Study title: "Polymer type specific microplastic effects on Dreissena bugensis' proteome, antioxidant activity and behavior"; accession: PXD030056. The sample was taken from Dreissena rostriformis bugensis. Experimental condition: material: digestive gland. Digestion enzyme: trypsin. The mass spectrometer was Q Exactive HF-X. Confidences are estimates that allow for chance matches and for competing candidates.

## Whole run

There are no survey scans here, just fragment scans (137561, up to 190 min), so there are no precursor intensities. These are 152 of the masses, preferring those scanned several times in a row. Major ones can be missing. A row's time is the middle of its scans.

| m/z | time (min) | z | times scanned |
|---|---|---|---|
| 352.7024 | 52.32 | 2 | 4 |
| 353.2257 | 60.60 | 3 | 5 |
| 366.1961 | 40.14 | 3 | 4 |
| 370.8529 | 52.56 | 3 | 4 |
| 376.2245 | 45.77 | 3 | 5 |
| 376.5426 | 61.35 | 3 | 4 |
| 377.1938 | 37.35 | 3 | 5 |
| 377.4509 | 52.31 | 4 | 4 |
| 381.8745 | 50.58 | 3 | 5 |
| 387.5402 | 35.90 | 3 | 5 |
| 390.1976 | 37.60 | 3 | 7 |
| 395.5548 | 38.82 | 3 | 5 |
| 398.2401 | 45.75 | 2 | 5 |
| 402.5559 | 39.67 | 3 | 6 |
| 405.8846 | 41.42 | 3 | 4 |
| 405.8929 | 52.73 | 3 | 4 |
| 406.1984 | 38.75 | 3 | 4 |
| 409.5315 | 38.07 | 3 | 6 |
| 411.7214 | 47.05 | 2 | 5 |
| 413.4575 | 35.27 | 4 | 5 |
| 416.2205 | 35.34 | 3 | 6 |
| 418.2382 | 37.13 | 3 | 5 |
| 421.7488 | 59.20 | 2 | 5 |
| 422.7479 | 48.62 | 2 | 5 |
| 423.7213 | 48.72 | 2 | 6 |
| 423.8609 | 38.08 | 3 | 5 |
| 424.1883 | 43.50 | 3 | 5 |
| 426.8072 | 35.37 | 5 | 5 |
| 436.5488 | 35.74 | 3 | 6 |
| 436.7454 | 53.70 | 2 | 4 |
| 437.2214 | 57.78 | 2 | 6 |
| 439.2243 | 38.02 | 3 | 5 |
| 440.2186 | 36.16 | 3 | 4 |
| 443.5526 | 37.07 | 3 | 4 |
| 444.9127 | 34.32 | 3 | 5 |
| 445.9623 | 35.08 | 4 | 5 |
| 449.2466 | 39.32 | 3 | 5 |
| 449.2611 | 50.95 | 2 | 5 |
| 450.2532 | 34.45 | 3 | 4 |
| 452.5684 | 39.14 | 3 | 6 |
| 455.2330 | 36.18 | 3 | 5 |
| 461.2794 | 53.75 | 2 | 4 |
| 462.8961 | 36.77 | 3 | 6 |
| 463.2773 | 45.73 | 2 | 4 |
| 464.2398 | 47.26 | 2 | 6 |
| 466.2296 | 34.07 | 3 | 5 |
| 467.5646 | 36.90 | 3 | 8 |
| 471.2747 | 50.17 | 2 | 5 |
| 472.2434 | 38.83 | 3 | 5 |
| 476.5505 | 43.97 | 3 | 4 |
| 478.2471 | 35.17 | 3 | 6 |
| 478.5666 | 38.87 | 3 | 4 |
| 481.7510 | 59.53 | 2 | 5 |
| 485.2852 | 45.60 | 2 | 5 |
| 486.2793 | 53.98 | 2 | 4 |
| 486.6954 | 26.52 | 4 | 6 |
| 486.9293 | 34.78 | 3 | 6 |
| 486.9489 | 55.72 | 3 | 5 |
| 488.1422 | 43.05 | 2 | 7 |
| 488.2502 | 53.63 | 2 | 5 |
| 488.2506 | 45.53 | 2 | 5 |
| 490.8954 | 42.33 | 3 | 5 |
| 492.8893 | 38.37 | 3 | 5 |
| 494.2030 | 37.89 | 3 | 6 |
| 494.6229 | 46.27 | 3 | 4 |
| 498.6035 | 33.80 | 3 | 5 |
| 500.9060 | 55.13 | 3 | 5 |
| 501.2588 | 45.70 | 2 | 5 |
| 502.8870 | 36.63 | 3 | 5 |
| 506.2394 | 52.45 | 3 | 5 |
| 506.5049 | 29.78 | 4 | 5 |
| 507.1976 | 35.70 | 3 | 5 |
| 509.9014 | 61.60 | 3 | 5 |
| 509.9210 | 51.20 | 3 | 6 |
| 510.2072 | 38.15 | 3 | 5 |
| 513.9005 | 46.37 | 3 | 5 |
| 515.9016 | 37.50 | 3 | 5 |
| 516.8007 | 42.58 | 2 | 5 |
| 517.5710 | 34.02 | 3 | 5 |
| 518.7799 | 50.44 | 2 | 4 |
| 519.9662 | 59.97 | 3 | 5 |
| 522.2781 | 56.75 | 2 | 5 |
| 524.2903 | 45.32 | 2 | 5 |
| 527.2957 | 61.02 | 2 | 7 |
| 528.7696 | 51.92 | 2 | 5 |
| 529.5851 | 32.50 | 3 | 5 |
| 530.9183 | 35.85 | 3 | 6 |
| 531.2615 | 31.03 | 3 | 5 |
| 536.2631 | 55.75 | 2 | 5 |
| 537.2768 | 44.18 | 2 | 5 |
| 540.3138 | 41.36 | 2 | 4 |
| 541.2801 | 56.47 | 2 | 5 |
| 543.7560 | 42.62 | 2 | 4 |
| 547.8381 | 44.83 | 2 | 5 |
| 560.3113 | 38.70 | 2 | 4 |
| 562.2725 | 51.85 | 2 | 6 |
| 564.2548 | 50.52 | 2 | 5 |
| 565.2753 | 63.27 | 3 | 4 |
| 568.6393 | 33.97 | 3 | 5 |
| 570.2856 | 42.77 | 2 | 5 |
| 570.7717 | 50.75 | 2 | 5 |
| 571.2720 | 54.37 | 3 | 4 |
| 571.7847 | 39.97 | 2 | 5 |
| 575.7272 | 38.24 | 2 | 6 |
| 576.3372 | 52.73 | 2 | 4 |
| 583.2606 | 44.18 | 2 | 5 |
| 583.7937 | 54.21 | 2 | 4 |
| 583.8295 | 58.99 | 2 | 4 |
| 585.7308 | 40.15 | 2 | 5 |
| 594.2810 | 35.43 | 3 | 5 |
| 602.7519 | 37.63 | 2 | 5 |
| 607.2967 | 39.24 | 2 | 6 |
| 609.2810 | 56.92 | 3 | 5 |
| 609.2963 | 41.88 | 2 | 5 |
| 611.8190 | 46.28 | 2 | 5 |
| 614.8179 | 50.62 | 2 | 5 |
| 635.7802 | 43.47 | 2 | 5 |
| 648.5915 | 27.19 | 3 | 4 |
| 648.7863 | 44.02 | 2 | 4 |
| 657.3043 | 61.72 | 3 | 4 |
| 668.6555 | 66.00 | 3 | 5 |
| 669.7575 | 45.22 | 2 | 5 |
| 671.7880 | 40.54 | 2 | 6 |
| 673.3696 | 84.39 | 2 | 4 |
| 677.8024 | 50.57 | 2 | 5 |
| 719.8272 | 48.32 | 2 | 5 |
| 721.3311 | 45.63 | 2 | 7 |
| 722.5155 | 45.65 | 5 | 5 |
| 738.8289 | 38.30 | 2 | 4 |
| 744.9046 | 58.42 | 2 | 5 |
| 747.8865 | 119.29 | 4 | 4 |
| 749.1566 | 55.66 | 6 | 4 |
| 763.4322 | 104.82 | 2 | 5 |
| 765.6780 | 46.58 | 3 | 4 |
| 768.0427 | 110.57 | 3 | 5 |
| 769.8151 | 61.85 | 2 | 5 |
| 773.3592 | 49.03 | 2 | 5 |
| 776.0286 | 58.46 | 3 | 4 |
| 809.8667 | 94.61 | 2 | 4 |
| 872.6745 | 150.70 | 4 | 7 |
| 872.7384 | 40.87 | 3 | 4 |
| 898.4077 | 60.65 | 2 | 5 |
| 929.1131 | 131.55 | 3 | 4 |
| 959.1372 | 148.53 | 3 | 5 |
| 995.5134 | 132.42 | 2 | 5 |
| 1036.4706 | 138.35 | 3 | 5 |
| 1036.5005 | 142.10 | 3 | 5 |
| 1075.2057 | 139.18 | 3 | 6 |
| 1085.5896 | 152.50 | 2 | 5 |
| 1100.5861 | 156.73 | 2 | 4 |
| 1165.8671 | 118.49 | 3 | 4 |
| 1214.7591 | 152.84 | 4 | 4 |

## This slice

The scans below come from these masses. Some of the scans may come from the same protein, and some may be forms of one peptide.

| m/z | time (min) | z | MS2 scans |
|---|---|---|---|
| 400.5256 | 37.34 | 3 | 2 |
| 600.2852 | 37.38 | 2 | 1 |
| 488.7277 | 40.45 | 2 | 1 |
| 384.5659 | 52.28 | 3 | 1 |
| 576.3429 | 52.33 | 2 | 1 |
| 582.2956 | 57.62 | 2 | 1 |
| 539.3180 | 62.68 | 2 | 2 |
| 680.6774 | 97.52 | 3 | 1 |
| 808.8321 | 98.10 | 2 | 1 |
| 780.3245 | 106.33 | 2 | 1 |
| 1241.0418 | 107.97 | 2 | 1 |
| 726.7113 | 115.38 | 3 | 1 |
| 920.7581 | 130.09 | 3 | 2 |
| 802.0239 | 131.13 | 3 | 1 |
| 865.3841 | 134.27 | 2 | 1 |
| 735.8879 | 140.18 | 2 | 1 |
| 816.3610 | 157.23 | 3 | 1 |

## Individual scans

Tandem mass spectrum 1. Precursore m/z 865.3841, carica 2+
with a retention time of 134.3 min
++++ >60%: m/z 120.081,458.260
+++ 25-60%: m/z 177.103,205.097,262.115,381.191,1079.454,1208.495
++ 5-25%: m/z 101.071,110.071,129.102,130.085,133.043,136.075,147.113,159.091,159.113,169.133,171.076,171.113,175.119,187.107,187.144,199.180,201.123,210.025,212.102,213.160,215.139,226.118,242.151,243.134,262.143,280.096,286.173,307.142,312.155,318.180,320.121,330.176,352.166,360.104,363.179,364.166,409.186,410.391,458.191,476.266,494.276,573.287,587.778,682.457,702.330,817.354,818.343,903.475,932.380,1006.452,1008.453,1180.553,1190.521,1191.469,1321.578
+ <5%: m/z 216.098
Assignments:
y1 +K 147.11
y2 +D 262.14
y4 +PV 458.26
y5 +D 573.29
y6 +E 702.33
y7 +D 817.35
y8 +D 932.38
y9 +F 1079.45
y10 +E 1208.50
y11 +I 1321.58
b2 +GF 205.10
b3 +G 262.12
b4 +F 409.19
y1-H2O 129.10
y1-NH3 130.09
y10-NH3 1191.47
a2 177.10
a4 381.19
internal IE-CO 215.14
internal IE 243.13
internal DPV 312.16
internal GFI 318.18
internal FGF 352.17
internal DDE 360.10
F immonium 120.08
Peptide: GFGFIEFDDEDPVDK
How sure: confident
From: RRM domain-containing protein (DPMN_128758, A0A9D4H026, Dreissena polymorpha)

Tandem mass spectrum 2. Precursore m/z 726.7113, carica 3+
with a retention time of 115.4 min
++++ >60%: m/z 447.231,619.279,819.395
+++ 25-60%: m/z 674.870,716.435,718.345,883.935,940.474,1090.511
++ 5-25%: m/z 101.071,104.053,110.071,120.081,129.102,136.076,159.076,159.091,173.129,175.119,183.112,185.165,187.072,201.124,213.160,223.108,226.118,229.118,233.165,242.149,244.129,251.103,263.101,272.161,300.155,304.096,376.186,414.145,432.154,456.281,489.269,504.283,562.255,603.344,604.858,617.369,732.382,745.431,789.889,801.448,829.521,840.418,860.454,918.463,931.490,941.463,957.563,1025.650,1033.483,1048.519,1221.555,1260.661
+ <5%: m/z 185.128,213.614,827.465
Assignments:
y1 +R 175.12
y5 447.23
y6 +D 562.26
y7 +G 619.28
y8 +V 718.35
y9 +T 819.40
y10 +V 918.46
y11 +D 1033.48
y12 +G 1090.51
y13 +M 1221.56
b2 +IV 213.16
b4 +KD 456.28
b5 +F 603.34
b6 +L 716.44
b7 +I 829.52
b8 +Q 957.56
b11 +MGD 1260.66
a2 185.17
internal GT 159.08
internal VT-CO 173.13
internal VT-H2O 183.11
internal VT 201.12
internal IQ 242.15
internal KD 244.13
internal DF 263.10
internal MGD 304.10
internal DFL 376.19
internal QMGD 432.15
internal DFLI 489.27
internal KDFL 504.28
Q immonium 101.07
M immonium 104.05
F immonium 120.08
Peptide: IVKDFLIQMGDVTVGDGTGGR
How sure: confident
From: Peptidyl-prolyl cis-trans isomerase (DPMN_112725, A0A9D4KH20, Dreissena polymorpha)

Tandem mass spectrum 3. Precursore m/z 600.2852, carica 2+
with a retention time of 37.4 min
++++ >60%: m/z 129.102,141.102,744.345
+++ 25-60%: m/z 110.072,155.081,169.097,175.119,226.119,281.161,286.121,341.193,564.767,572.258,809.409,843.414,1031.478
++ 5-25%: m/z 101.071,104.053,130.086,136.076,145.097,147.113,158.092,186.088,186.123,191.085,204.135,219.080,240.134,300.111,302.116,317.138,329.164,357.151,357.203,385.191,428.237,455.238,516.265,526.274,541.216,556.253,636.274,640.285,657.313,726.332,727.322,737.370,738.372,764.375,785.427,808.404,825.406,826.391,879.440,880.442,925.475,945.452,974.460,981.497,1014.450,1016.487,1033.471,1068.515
Assignments:
y1 +K 147.11
y2 +G 204.14
y3 +H 341.19
y4 +N 455.24
y5 +A 526.27
y6 +M 657.31
y6++ 329.16
y7 +S 744.35
y8 +V 843.41
y9 +M 974.46
y10 +G 1031.48
y11++ +P 564.77
b2 +AP 169.10
b3 +G 226.12
y1-H2O 129.10
y1-NH3 130.09
y2-H2O 186.12
y6-NH3 640.29
y7-H2O 726.33
y8-H2O 825.41
y8-NH3 826.39
y10-NH3 1014.45
y11-NH3++ 556.25
b8-H2O 727.32
a2 141.10
internal PG 155.08
internal AN-CO 158.09
internal AN 186.09
internal SM-CO 191.09
internal SM 219.08
internal PGM 286.12
internal PGMV 385.19
M immonium 104.05
H immonium 110.07
Peptide: APGMVSMANHGK
How sure: confident
From: Peptidyl-prolyl cis-trans isomerase (DPMN_112725, A0A9D4KH20, Dreissena polymorpha)

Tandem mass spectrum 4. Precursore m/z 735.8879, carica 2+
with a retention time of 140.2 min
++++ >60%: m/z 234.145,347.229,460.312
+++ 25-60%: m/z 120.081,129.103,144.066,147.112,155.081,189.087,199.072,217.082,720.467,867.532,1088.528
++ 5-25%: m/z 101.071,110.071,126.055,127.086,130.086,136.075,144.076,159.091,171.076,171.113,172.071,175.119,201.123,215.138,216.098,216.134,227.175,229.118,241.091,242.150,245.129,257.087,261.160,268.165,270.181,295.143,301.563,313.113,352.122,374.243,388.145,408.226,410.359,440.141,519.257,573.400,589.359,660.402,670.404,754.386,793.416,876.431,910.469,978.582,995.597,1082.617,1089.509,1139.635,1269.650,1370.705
Assignments:
y1 +K 147.11
y2 +S 234.15
y3 +L 347.23
y4 +L 460.31
y5 +I 573.40
y6 +F 720.47
y7 +F 867.53
y8 +Q 995.60
y9 +S 1082.62
y10 +G 1139.64
b2 +DT 217.08
b4 +NG 388.15
y1-H2O 129.10
y1-NH3 130.09
y2-H2O 216.13
b2-H2O 199.07
b3-H2O 313.11
a2 189.09
internal NG-CO 144.08
internal NG 172.07
internal LS 201.12
internal TN 216.10
internal IL 227.18
internal FI 261.16
internal FF 295.14
internal FIL 374.24
internal FFI 408.23
Q immonium 101.07
F immonium 120.08
Peptide: DTNGSQFFILLSK via the M+1 peak
How sure: confident
From: Peptidyl-prolyl cis-trans isomerase (DPMN_112725, A0A9D4KH20, Dreissena polymorpha)

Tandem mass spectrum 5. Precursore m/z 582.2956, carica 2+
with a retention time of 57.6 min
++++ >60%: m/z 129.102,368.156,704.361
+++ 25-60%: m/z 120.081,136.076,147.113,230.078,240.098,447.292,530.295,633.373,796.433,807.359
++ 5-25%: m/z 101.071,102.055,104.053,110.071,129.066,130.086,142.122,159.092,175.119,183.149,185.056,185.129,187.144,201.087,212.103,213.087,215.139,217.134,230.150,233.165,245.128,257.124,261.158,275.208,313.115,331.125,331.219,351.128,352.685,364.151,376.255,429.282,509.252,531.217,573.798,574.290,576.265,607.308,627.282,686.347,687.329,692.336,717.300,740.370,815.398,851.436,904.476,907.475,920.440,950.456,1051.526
Assignments:
y1 +K 147.11
y2 +K 275.21
y3 +T 376.26
y4 +A 447.29
y5 +W 633.37
y6 +Y 796.43
b2 +(-17.03)-QQ 240.10
b3 +Q 368.16
b4 +Y 531.22
b5 +W 717.30
y1-H2O 129.10
y1-NH3 130.09
y4-H2O 429.28
y7-NH3 907.48
b3-NH3 351.13
a2 212.10
Q immonium 101.07
Y immonium 136.08
W immonium 159.09
Peptide: (-17.03)-QQQYWATKK
How sure: confident
From: RRM domain-containing protein (DPMN_128758, A0A9D4H026, Dreissena polymorpha)

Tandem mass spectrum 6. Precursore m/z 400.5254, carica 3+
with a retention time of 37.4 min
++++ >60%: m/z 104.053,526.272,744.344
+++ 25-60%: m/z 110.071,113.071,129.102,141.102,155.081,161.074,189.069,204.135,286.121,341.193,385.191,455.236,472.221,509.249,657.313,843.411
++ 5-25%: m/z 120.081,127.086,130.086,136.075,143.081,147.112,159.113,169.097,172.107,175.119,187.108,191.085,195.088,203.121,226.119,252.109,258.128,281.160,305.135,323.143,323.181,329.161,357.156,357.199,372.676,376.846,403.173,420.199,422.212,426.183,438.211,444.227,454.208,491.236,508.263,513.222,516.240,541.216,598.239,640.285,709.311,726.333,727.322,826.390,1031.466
Same neutral mass as scan 3, in a different charge state and at about the same time. Shared peaks include that scan's y3, y4, y5, y6, y6++, y7, y8 and y10.
Assignments:
y1 +K 147.11
y2 +G 204.14
y3 +H 341.19
y4 +N 455.24
y5 +A 526.27
y6 +M 657.31
y6++ 329.16
y7 +S 744.34
y7++ 372.68
y8 +V 843.41
y8++ 422.21
y10 +GM 1031.47
y10++ 516.24
y11+++ +P 376.85
b2 +AP 169.10
b3 +G 226.12
b4 +M 357.16
y1-H2O 129.10
y1-NH3 130.09
y2-NH3 187.11
y3-H2O 323.18
y5-NH3 509.25
y6-NH3 640.29
y7-H2O 726.33
y8-NH3 826.39
b5-H2O 438.21
b8-H2O 727.32
a2 141.10
internal PG-CO 127.09
internal PG 155.08
internal GM-CO 161.07
internal GM 189.07
internal HG 195.09
internal NH 252.11
internal PGM 286.12
internal ANH 323.14
internal PGMV 385.19
internal PGMVS 472.22
M immonium 104.05
H immonium 110.07
Peptide: APGMVSMANHGK
How sure: confident
From: Peptidyl-prolyl cis-trans isomerase (DPMN_112725, A0A9D4KH20, Dreissena polymorpha)

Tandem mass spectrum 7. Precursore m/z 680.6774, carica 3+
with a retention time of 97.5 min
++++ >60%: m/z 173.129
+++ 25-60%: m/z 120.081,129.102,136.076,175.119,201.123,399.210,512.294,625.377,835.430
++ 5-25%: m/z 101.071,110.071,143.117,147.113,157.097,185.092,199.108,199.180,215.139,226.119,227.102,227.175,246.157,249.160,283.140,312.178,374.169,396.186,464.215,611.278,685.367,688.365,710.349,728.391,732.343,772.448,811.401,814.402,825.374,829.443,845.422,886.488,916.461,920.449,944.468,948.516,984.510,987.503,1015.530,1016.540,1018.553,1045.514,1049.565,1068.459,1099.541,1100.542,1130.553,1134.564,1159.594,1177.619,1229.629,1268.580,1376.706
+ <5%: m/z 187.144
Assignments:
y1 +R 175.12
y2 +H 312.18
y3 +S 399.21
y4 +L 512.29
y5 +I 625.38
y6 +F 772.45
y7 +N 886.49
y8 +E 1015.53
y9 +D 1130.55
y10 +V 1229.63
y11 +F 1376.71
y15++ 920.45
b2 +SI 201.12
b7 811.40
b11 1268.58
a2 173.13
internal IL-CO 199.18
internal IL 227.18
internal YGDK 464.22
H immonium 110.07
F immonium 120.08
Y immonium 136.08
y8 13C 1016.54
Peptide: SIYGDKFVDENFILSHR
How sure: confident
From: Peptidyl-prolyl cis-trans isomerase (DPMN_112725, A0A9D4KH20, Dreissena polymorpha)

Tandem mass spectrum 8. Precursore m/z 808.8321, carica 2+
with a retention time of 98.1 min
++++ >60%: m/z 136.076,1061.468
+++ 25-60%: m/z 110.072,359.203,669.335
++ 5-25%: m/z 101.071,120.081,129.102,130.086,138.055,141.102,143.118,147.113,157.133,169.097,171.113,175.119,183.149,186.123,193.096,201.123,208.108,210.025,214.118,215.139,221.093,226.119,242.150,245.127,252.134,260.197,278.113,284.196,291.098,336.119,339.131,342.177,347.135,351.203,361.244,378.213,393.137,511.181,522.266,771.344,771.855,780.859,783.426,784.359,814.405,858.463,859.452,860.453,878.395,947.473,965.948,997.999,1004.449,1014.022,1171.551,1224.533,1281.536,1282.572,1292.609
Assignments:
y1 +R 175.12
y3 +PS 359.20
y4 +Y 522.27
y5 +F 669.34
y6 +D 784.36
y8 +GY 1004.45
y9 +G 1061.47
y10 +Y 1224.53
b3 +GDY 336.12
b4 +G 393.14
y2-NH3 245.13
y3-NH3 342.18
internal YG-CO 193.10
internal YG 221.09
internal GYG 278.11
F immonium 120.08
Y immonium 136.08
Peptide: GDYGYGGYDFYPSR
How sure: confident
From: RRM domain-containing protein (DPMN_128758, A0A9D4H026, Dreissena polymorpha)

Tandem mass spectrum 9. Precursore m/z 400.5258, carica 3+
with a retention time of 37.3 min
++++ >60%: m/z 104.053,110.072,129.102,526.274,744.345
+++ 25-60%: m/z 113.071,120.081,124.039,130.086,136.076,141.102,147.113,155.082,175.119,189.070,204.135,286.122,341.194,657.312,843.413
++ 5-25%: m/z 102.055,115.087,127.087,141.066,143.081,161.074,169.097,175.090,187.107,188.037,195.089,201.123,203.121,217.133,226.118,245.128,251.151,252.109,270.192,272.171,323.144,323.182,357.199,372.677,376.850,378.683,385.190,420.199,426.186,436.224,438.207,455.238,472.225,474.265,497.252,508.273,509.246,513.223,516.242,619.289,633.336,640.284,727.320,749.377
The same neutral mass as scan 3, in a different charge state and at about the same time. The peaks in common include scan 3's y1, y2, y3, y4, y5, y6, y7 and y8.
Assignments:
y1 +K 147.11
y2 +G 204.14
y3 +H 341.19
y4 +N 455.24
y5 +A 526.27
y6 +M 657.31
y7 +S 744.35
y7++ 372.68
y8 +V 843.41
y10++ +GM 516.24
y11+++ +P 376.85
b2 +AP 169.10
b3 +G 226.12
y1-H2O 129.10
y1-NH3 130.09
y2-NH3 187.11
y3-H2O 323.18
y4-NH3 438.21
y5-NH3 509.25
y6-NH3 640.28
b8-H2O 727.32
a2 141.10
internal PG-CO 127.09
internal PG 155.08
internal GM-CO 161.07
internal GM 189.07
internal HG 195.09
internal NH 252.11
internal PGM 286.12
internal ANH 323.14
internal PGMV 385.19
internal PGMVS 472.23
M immonium 104.05
H immonium 110.07
Peptide: APGMVSMANHGK
How sure: confident
From: Peptidyl-prolyl cis-trans isomerase (DPMN_112725, A0A9D4KH20, Dreissena polymorpha)

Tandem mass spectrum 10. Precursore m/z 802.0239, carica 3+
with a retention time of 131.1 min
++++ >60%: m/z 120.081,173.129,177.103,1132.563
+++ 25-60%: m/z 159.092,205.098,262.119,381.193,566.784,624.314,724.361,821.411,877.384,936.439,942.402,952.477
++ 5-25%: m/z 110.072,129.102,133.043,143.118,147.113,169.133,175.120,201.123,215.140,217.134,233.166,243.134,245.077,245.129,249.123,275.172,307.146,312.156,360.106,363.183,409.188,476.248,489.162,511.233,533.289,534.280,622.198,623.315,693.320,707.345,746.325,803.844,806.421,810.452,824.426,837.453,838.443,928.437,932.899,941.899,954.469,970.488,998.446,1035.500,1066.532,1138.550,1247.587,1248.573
Relative to scan 1, this peptide measures about 674.30 Da heavier. Shared peaks include scan 1's b2, b3 and b4. Shifted by that mass: scan 1's y1 to 821.41 (y6 here), y2 to 936.44 (y7 here), y4 to 1132.56 (y9 here), y5 to 1247.59 (y10 here).
Assignments:
y1 +R 175.12
y4 +NLM 533.29
y5 +C(+57.02) 693.32
y6 +K 821.41
y7 +D 936.44
y8 +V 1035.50
y9 +P 1132.56
y9++ 566.78
y10 +D 1247.59
y12++ +DE 746.33
y13++ +D 803.84
y14++ +F 877.38
y15++ +E 941.90
y16++ +I 998.45
b2 +GF 205.10
b3 +G 262.12
b4 +F 409.19
y15-H2O++ 932.90
a2 177.10
a4 381.19
internal IE-CO 215.14
internal IE 243.13
internal DE 245.08
internal DPV 312.16
internal DDE 360.11
F immonium 120.08
C(cam) immonium 133.04
y15++ 13C 942.40
Peptide: GFGFIEFDDEDPVDKC(+57.02)NLMR
How sure: confident
From: RRM domain-containing protein (DPMN_128758, A0A9D4H026, Dreissena polymorpha)

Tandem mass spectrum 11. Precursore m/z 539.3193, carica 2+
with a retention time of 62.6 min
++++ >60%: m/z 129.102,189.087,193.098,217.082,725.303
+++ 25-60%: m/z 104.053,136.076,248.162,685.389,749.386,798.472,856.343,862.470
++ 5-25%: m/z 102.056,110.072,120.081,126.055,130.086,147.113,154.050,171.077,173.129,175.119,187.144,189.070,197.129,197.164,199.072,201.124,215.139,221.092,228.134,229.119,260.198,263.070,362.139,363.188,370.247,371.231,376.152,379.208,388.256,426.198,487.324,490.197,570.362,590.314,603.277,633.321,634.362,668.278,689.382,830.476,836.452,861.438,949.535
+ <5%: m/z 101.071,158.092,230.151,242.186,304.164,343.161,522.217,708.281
Assignments:
y1 +K 147.11
y2 +T 248.16
y3 +D 363.19
y6 +GGL 590.31
y7 +V 689.38
y8 +F 836.45
y9 +L 949.54
b2 +KL 242.19
b8 830.48
y1-H2O 129.10
y1-NH3 130.09
y2-H2O 230.15
F immonium 120.08
Peptide: KLFVGGLDTK
How sure: fairly confident
From: RRM domain-containing protein (DPMN_128758, A0A9D4H026, Dreissena polymorpha)

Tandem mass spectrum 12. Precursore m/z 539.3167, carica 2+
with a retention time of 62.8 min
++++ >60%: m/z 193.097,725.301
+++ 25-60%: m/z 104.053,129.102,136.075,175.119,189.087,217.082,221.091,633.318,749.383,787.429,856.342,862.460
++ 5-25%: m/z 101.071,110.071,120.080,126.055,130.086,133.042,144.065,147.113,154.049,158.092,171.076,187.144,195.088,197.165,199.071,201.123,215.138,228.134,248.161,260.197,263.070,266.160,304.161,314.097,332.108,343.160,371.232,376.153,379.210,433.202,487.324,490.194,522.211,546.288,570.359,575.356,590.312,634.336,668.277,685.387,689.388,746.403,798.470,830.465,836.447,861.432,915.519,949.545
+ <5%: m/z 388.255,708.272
Same precursor as scan 11 and at about the same time. Shared peaks include that scan's b8, y1, y2, y6, y7, y8 and y9.
Assignments:
y1 +K 147.11
y2 +T 248.16
y6 590.31
y7 +V 689.39
y8 +F 836.45
y9 +L 949.55
b8 830.47
y1-H2O 129.10
y1-NH3 130.09
F immonium 120.08
Peptide: KLFVGGLDTK
How sure: fairly confident
From: RRM domain-containing protein (DPMN_128758, A0A9D4H026, Dreissena polymorpha)

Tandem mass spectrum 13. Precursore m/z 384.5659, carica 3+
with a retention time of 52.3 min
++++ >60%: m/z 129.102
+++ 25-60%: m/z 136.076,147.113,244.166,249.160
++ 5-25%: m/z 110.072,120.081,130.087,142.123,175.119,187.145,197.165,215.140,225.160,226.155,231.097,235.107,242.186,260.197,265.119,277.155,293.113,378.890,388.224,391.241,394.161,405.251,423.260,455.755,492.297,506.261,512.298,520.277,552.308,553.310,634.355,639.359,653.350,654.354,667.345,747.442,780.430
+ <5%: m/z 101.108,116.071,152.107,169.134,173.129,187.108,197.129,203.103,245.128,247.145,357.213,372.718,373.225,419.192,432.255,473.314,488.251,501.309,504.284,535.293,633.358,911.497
Assignments:
y1 +K 147.11
y2 +P 244.17
y4 +DF 506.26
y5 +K 634.36
y6 +I 747.44
y7++ +Y 455.76
y8++ +L 512.30
b2 +KL 242.19
b3 +Y 405.25
y1-H2O 129.10
y1-NH3 130.09
y2-H2O 226.16
y3-H2O 373.23
y4-H2O 488.25
b2-NH3 225.16
b3-NH3 388.22
b4-NH3 501.31
b6-NH3++ 372.72
a1 101.11
parent-NH3+++ 378.89
internal IKD 357.21
internal IKDF 504.28
internal YIKD 520.28
F immonium 120.08
Y immonium 136.08
Peptide: KLYIKDFPK
How sure: confident
From: RRM domain-containing protein (DPMN_128758, A0A9D4H026, Dreissena polymorpha)

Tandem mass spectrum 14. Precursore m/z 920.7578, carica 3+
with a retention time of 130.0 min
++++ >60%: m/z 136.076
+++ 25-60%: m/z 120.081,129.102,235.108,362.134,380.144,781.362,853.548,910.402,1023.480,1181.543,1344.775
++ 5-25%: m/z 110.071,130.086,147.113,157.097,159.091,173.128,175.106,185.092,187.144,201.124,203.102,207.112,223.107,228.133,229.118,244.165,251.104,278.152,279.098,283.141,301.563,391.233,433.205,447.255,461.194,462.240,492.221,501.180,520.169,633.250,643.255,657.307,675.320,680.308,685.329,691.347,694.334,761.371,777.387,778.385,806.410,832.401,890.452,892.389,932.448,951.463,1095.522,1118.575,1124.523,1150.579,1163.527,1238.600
Assignments:
y1 +K 147.11
y2 +M 278.15
y3 +I 391.23
y5 +C(+71.04)E 694.33
y9 1124.52
y10 +G 1181.54
b2 +TT 203.10
b4 +EE 461.19
b6 +TL 675.32
b8 +KE 932.45
b9 +Y 1095.52
y1-H2O 129.10
y1-NH3 130.09
y10-H2O 1163.53
b2-H2O 185.09
b6-H2O 657.31
b13-H2O++ 781.36
b16-NH3++ 910.40
a2 175.11
internal SI-CO 173.13
internal SI 201.12
internal FS-CO 207.11
internal SY-CO 223.11
internal FS 235.11
internal SY 251.10
F immonium 120.08
Y immonium 136.08
Peptide: TTEETLKEYFSSYGSIETC(+71.04)EIMK
How sure: leaning
From: RRM domain-containing protein (DPMN_128758, A0A9D4H026, Dreissena polymorpha), if the peptide is right

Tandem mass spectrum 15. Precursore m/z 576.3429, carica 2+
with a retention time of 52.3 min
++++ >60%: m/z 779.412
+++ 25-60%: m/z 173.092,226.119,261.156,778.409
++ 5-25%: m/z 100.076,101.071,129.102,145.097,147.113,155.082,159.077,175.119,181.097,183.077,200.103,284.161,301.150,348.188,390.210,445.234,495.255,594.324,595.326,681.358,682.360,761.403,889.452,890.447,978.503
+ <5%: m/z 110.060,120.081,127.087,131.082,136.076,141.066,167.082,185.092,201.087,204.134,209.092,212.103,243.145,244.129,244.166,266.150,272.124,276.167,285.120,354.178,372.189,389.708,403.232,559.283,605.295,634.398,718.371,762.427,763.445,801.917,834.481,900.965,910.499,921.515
Assignments:
y1 +K 147.11
y2 +P 244.17
y7 910.50
y1-H2O 129.10
F immonium 120.08
Y immonium 136.08
Peptide: KLYIKDFPK
How sure: fairly confident
From: RRM domain-containing protein (DPMN_128758, A0A9D4H026, Dreissena polymorpha)

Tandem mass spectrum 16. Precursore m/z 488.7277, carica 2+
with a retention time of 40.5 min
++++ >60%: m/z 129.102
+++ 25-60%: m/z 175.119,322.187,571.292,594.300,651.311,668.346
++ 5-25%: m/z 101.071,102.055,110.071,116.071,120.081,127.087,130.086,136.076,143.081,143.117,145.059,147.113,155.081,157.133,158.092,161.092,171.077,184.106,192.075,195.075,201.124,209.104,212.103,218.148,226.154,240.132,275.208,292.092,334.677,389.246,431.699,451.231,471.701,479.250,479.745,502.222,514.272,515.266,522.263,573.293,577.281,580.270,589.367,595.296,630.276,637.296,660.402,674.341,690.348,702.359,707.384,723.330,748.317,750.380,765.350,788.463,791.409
Assignments:
y1 +R 175.12
y2 +F 322.19
y3 +E 451.23
y4 +E 580.27
y5 +A 651.31
y6 +N 765.35
y7++ +P 431.70
b2 +NP 212.10
y1-NH3 158.09
y6-NH3 748.32
b2-NH3 195.08
a2 184.11
E immonium 102.06
F immonium 120.08
Peptide: NPNAEEFR
How sure: confident
From: RRM domain-containing protein (DPMN_128758, A0A9D4H026, Dreissena polymorpha)

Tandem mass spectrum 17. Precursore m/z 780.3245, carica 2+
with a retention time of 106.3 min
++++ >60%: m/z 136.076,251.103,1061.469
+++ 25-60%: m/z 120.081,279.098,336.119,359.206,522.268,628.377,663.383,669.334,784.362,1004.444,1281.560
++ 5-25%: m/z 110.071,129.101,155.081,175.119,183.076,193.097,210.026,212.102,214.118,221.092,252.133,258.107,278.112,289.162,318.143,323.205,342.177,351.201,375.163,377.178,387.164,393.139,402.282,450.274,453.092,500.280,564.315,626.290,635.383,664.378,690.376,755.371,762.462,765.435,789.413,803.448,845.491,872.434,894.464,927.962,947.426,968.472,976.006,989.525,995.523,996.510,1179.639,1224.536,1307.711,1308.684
Relative to scan 8, the neutral mass is about 57.02 Da lighter. Recurring here: that scan's y1, y3, y4, y5, y6, y8, y9 and y10. Shifted by that mass: scan 8's b3 to 279.10 (b2 here), b4 to 336.12 (b3 here).
Assignments:
y1 +R 175.12
y3 +PS 359.21
y4 +Y 522.27
y5 +F 669.33
y6 +D 784.36
y7 +Y 947.43
y8 +G 1004.44
y9 +G 1061.47
y10 +Y 1224.54
y11 +G 1281.56
b2 +DY 279.10
b3 +G 336.12
y3-NH3 342.18
a2 251.10
internal YG-CO 193.10
internal YG 221.09
internal GYG 278.11
internal GGYD 393.14
F immonium 120.08
Y immonium 136.08
Peptide: DYGYGGYDFYPSR
How sure: confident
From: RRM domain-containing protein (DPMN_128758, A0A9D4H026, Dreissena polymorpha)

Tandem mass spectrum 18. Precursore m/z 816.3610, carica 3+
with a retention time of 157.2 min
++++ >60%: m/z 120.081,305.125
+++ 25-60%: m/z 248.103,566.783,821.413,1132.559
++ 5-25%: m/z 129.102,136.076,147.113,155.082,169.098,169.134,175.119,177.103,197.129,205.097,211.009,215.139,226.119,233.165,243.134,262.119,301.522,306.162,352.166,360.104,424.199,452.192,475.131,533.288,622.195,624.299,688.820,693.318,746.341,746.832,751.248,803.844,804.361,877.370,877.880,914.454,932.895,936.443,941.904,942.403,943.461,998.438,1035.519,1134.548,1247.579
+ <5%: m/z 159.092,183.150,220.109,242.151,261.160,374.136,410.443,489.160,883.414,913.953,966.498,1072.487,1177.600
Relative to scan 10, this peptide measures about 43.01 Da heavier. Recurring here: scan 10's y9, y9++, y10, y12++, y13++, y14++, y15++ and y16++. Shifted by that mass: scan 10's b2 to 248.10, b3 to 305.13, b4 to 452.19.
Assignments:
y1 +R 175.12
y2 +M 306.16
y4 +NL 533.29
y5 +C(+57.02) 693.32
y6 +K 821.41
y7 +D 936.44
y8 +V 1035.52
y9 +P 1132.56
y9++ 566.78
y10 +D 1247.58
y10++ 624.30
y11++ +E 688.82
y12++ +D 746.34
y13++ +D 803.84
y14++ +F 877.37
y15++ +E 941.90
y16++ +I 998.44
b2 +(+43.01)-GF 248.10
b3 +G 305.13
b4 +F 452.19
b15++ 877.88
y15-H2O++ 932.90
a2 220.11
a4 424.20
internal PV-CO 169.13
internal FG-CO 177.10
internal PV 197.13
internal FG 205.10
internal IE-CO 215.14
internal FI-CO 233.17
internal IE 243.13
internal FI 261.16
internal FGF 352.17
internal DDE 360.10
internal DDED 475.13
F immonium 120.08
y15++ 13C 942.40
Peptide: (+43.01)-GFGFIEFDDEDPVDKC(+57.02)NLMR
How sure: fairly confident
From: RRM domain-containing protein (DPMN_128758, A0A9D4H026, Dreissena polymorpha)

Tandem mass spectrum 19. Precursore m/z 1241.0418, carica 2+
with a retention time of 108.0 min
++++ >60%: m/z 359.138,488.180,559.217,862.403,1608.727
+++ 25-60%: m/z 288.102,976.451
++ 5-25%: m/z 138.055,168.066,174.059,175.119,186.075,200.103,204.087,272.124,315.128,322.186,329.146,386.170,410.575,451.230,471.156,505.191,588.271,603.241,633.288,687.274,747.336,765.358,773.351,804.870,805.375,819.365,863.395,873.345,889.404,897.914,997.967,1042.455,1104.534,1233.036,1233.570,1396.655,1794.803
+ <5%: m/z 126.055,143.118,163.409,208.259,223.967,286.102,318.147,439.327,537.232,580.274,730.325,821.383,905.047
Against scan 16, the neutral mass is about 1504.63 Da heavier. Recurring here: that scan's y1, y2, y3, y4 and y6.
Assignments:
y1 +R 175.12
y2 +F 322.19
y3 +E 451.23
y4 +E 580.27
y6 +NA 765.36
y7 +P 862.40
y8 +N 976.45
y9 +K 1104.53
y10 +E 1233.57
y11 +Y 1396.66
y13 +PD 1608.73
y13++ 804.87
y14 +W 1794.80
y14++ 897.91
b1 +(+42.01)-M 174.06
b2 +N 288.10
b3 +A 359.14
b4 +E 488.18
b5 +A 559.22
b6 +Q 687.27
b7 +W 873.35
y5-H2O 633.29
y6-H2O 747.34
y14-NH3++ 889.40
b4-NH3 471.16
internal AQ 200.10
internal AEA 272.12
internal NAE 315.13
internal EAQ 329.15
internal PDYE 505.19
y13++ 13C 805.38
Peptide: (+42.01)-MNAEAQWPDYEKNPNAEEFR
How sure: confident
From: RRM domain-containing protein (DPMN_128758, A0A9D4H026, Dreissena polymorpha)

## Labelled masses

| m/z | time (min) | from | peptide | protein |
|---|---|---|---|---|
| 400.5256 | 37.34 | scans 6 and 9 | APGMVSMANHGK | Peptidyl-prolyl cis-trans isomerase (A0A9D4KH20) |
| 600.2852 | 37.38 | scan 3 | APGMVSMANHGK | Peptidyl-prolyl cis-trans isomerase (A0A9D4KH20) |
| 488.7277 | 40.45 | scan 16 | NPNAEEFR | RRM domain-containing protein (A0A9D4H026) |
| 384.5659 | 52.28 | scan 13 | KLYIKDFPK | RRM domain-containing protein (A0A9D4H026) |
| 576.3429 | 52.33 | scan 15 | KLYIKDFPK | RRM domain-containing protein (A0A9D4H026) |
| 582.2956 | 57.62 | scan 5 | (-17.03)-QQQYWATKK | RRM domain-containing protein (A0A9D4H026) |
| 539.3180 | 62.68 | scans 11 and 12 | KLFVGGLDTK | RRM domain-containing protein (A0A9D4H026) |
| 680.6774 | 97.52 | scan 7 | SIYGDKFVDENFILSHR | Peptidyl-prolyl cis-trans isomerase (A0A9D4KH20) |
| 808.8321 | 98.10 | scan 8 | GDYGYGGYDFYPSR | RRM domain-containing protein (A0A9D4H026) |
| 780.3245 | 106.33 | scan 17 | DYGYGGYDFYPSR | RRM domain-containing protein (A0A9D4H026) |
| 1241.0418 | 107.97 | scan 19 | (+42.01)-MNAEAQWPDYEKNPNAEEFR | RRM domain-containing protein (A0A9D4H026) |
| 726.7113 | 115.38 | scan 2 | IVKDFLIQMGDVTVGDGTGGR | Peptidyl-prolyl cis-trans isomerase (A0A9D4KH20) |
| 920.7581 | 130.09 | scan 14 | TTEETLKEYFSSYGSIETC(+71.04)EIMK (uncertain) | RRM domain-containing protein (A0A9D4H026), if the peptide is right |
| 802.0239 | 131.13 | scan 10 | GFGFIEFDDEDPVDKC(+57.02)NLMR | RRM domain-containing protein (A0A9D4H026) |
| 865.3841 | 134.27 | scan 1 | GFGFIEFDDEDPVDK | RRM domain-containing protein (A0A9D4H026) |
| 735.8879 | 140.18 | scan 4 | DTNGSQFFILLSK via the M+1 peak | Peptidyl-prolyl cis-trans isomerase (A0A9D4KH20) |
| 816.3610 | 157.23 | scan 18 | (+43.01)-GFGFIEFDDEDPVDKC(+57.02)NLMR | RRM domain-containing protein (A0A9D4H026) |

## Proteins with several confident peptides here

- Scans 1, 5, 8, 10, 11, 12, 13, 15, 16, 17, 18 and 19: 9 peptides of RRM domain-containing protein (DPMN_128758, A0A9D4H026, Dreissena polymorpha). These scans cover residues 1-30, 100-116, 164-183 and 249-262 of its 279 residues. Scan 14 may belong here too.
- Scans 2, 3, 4, 6, 7 and 9: 4 peptides of Peptidyl-prolyl cis-trans isomerase (DPMN_112725, A0A9D4KH20, Dreissena polymorpha). These scans cover residues 87-149 of its 219 residues.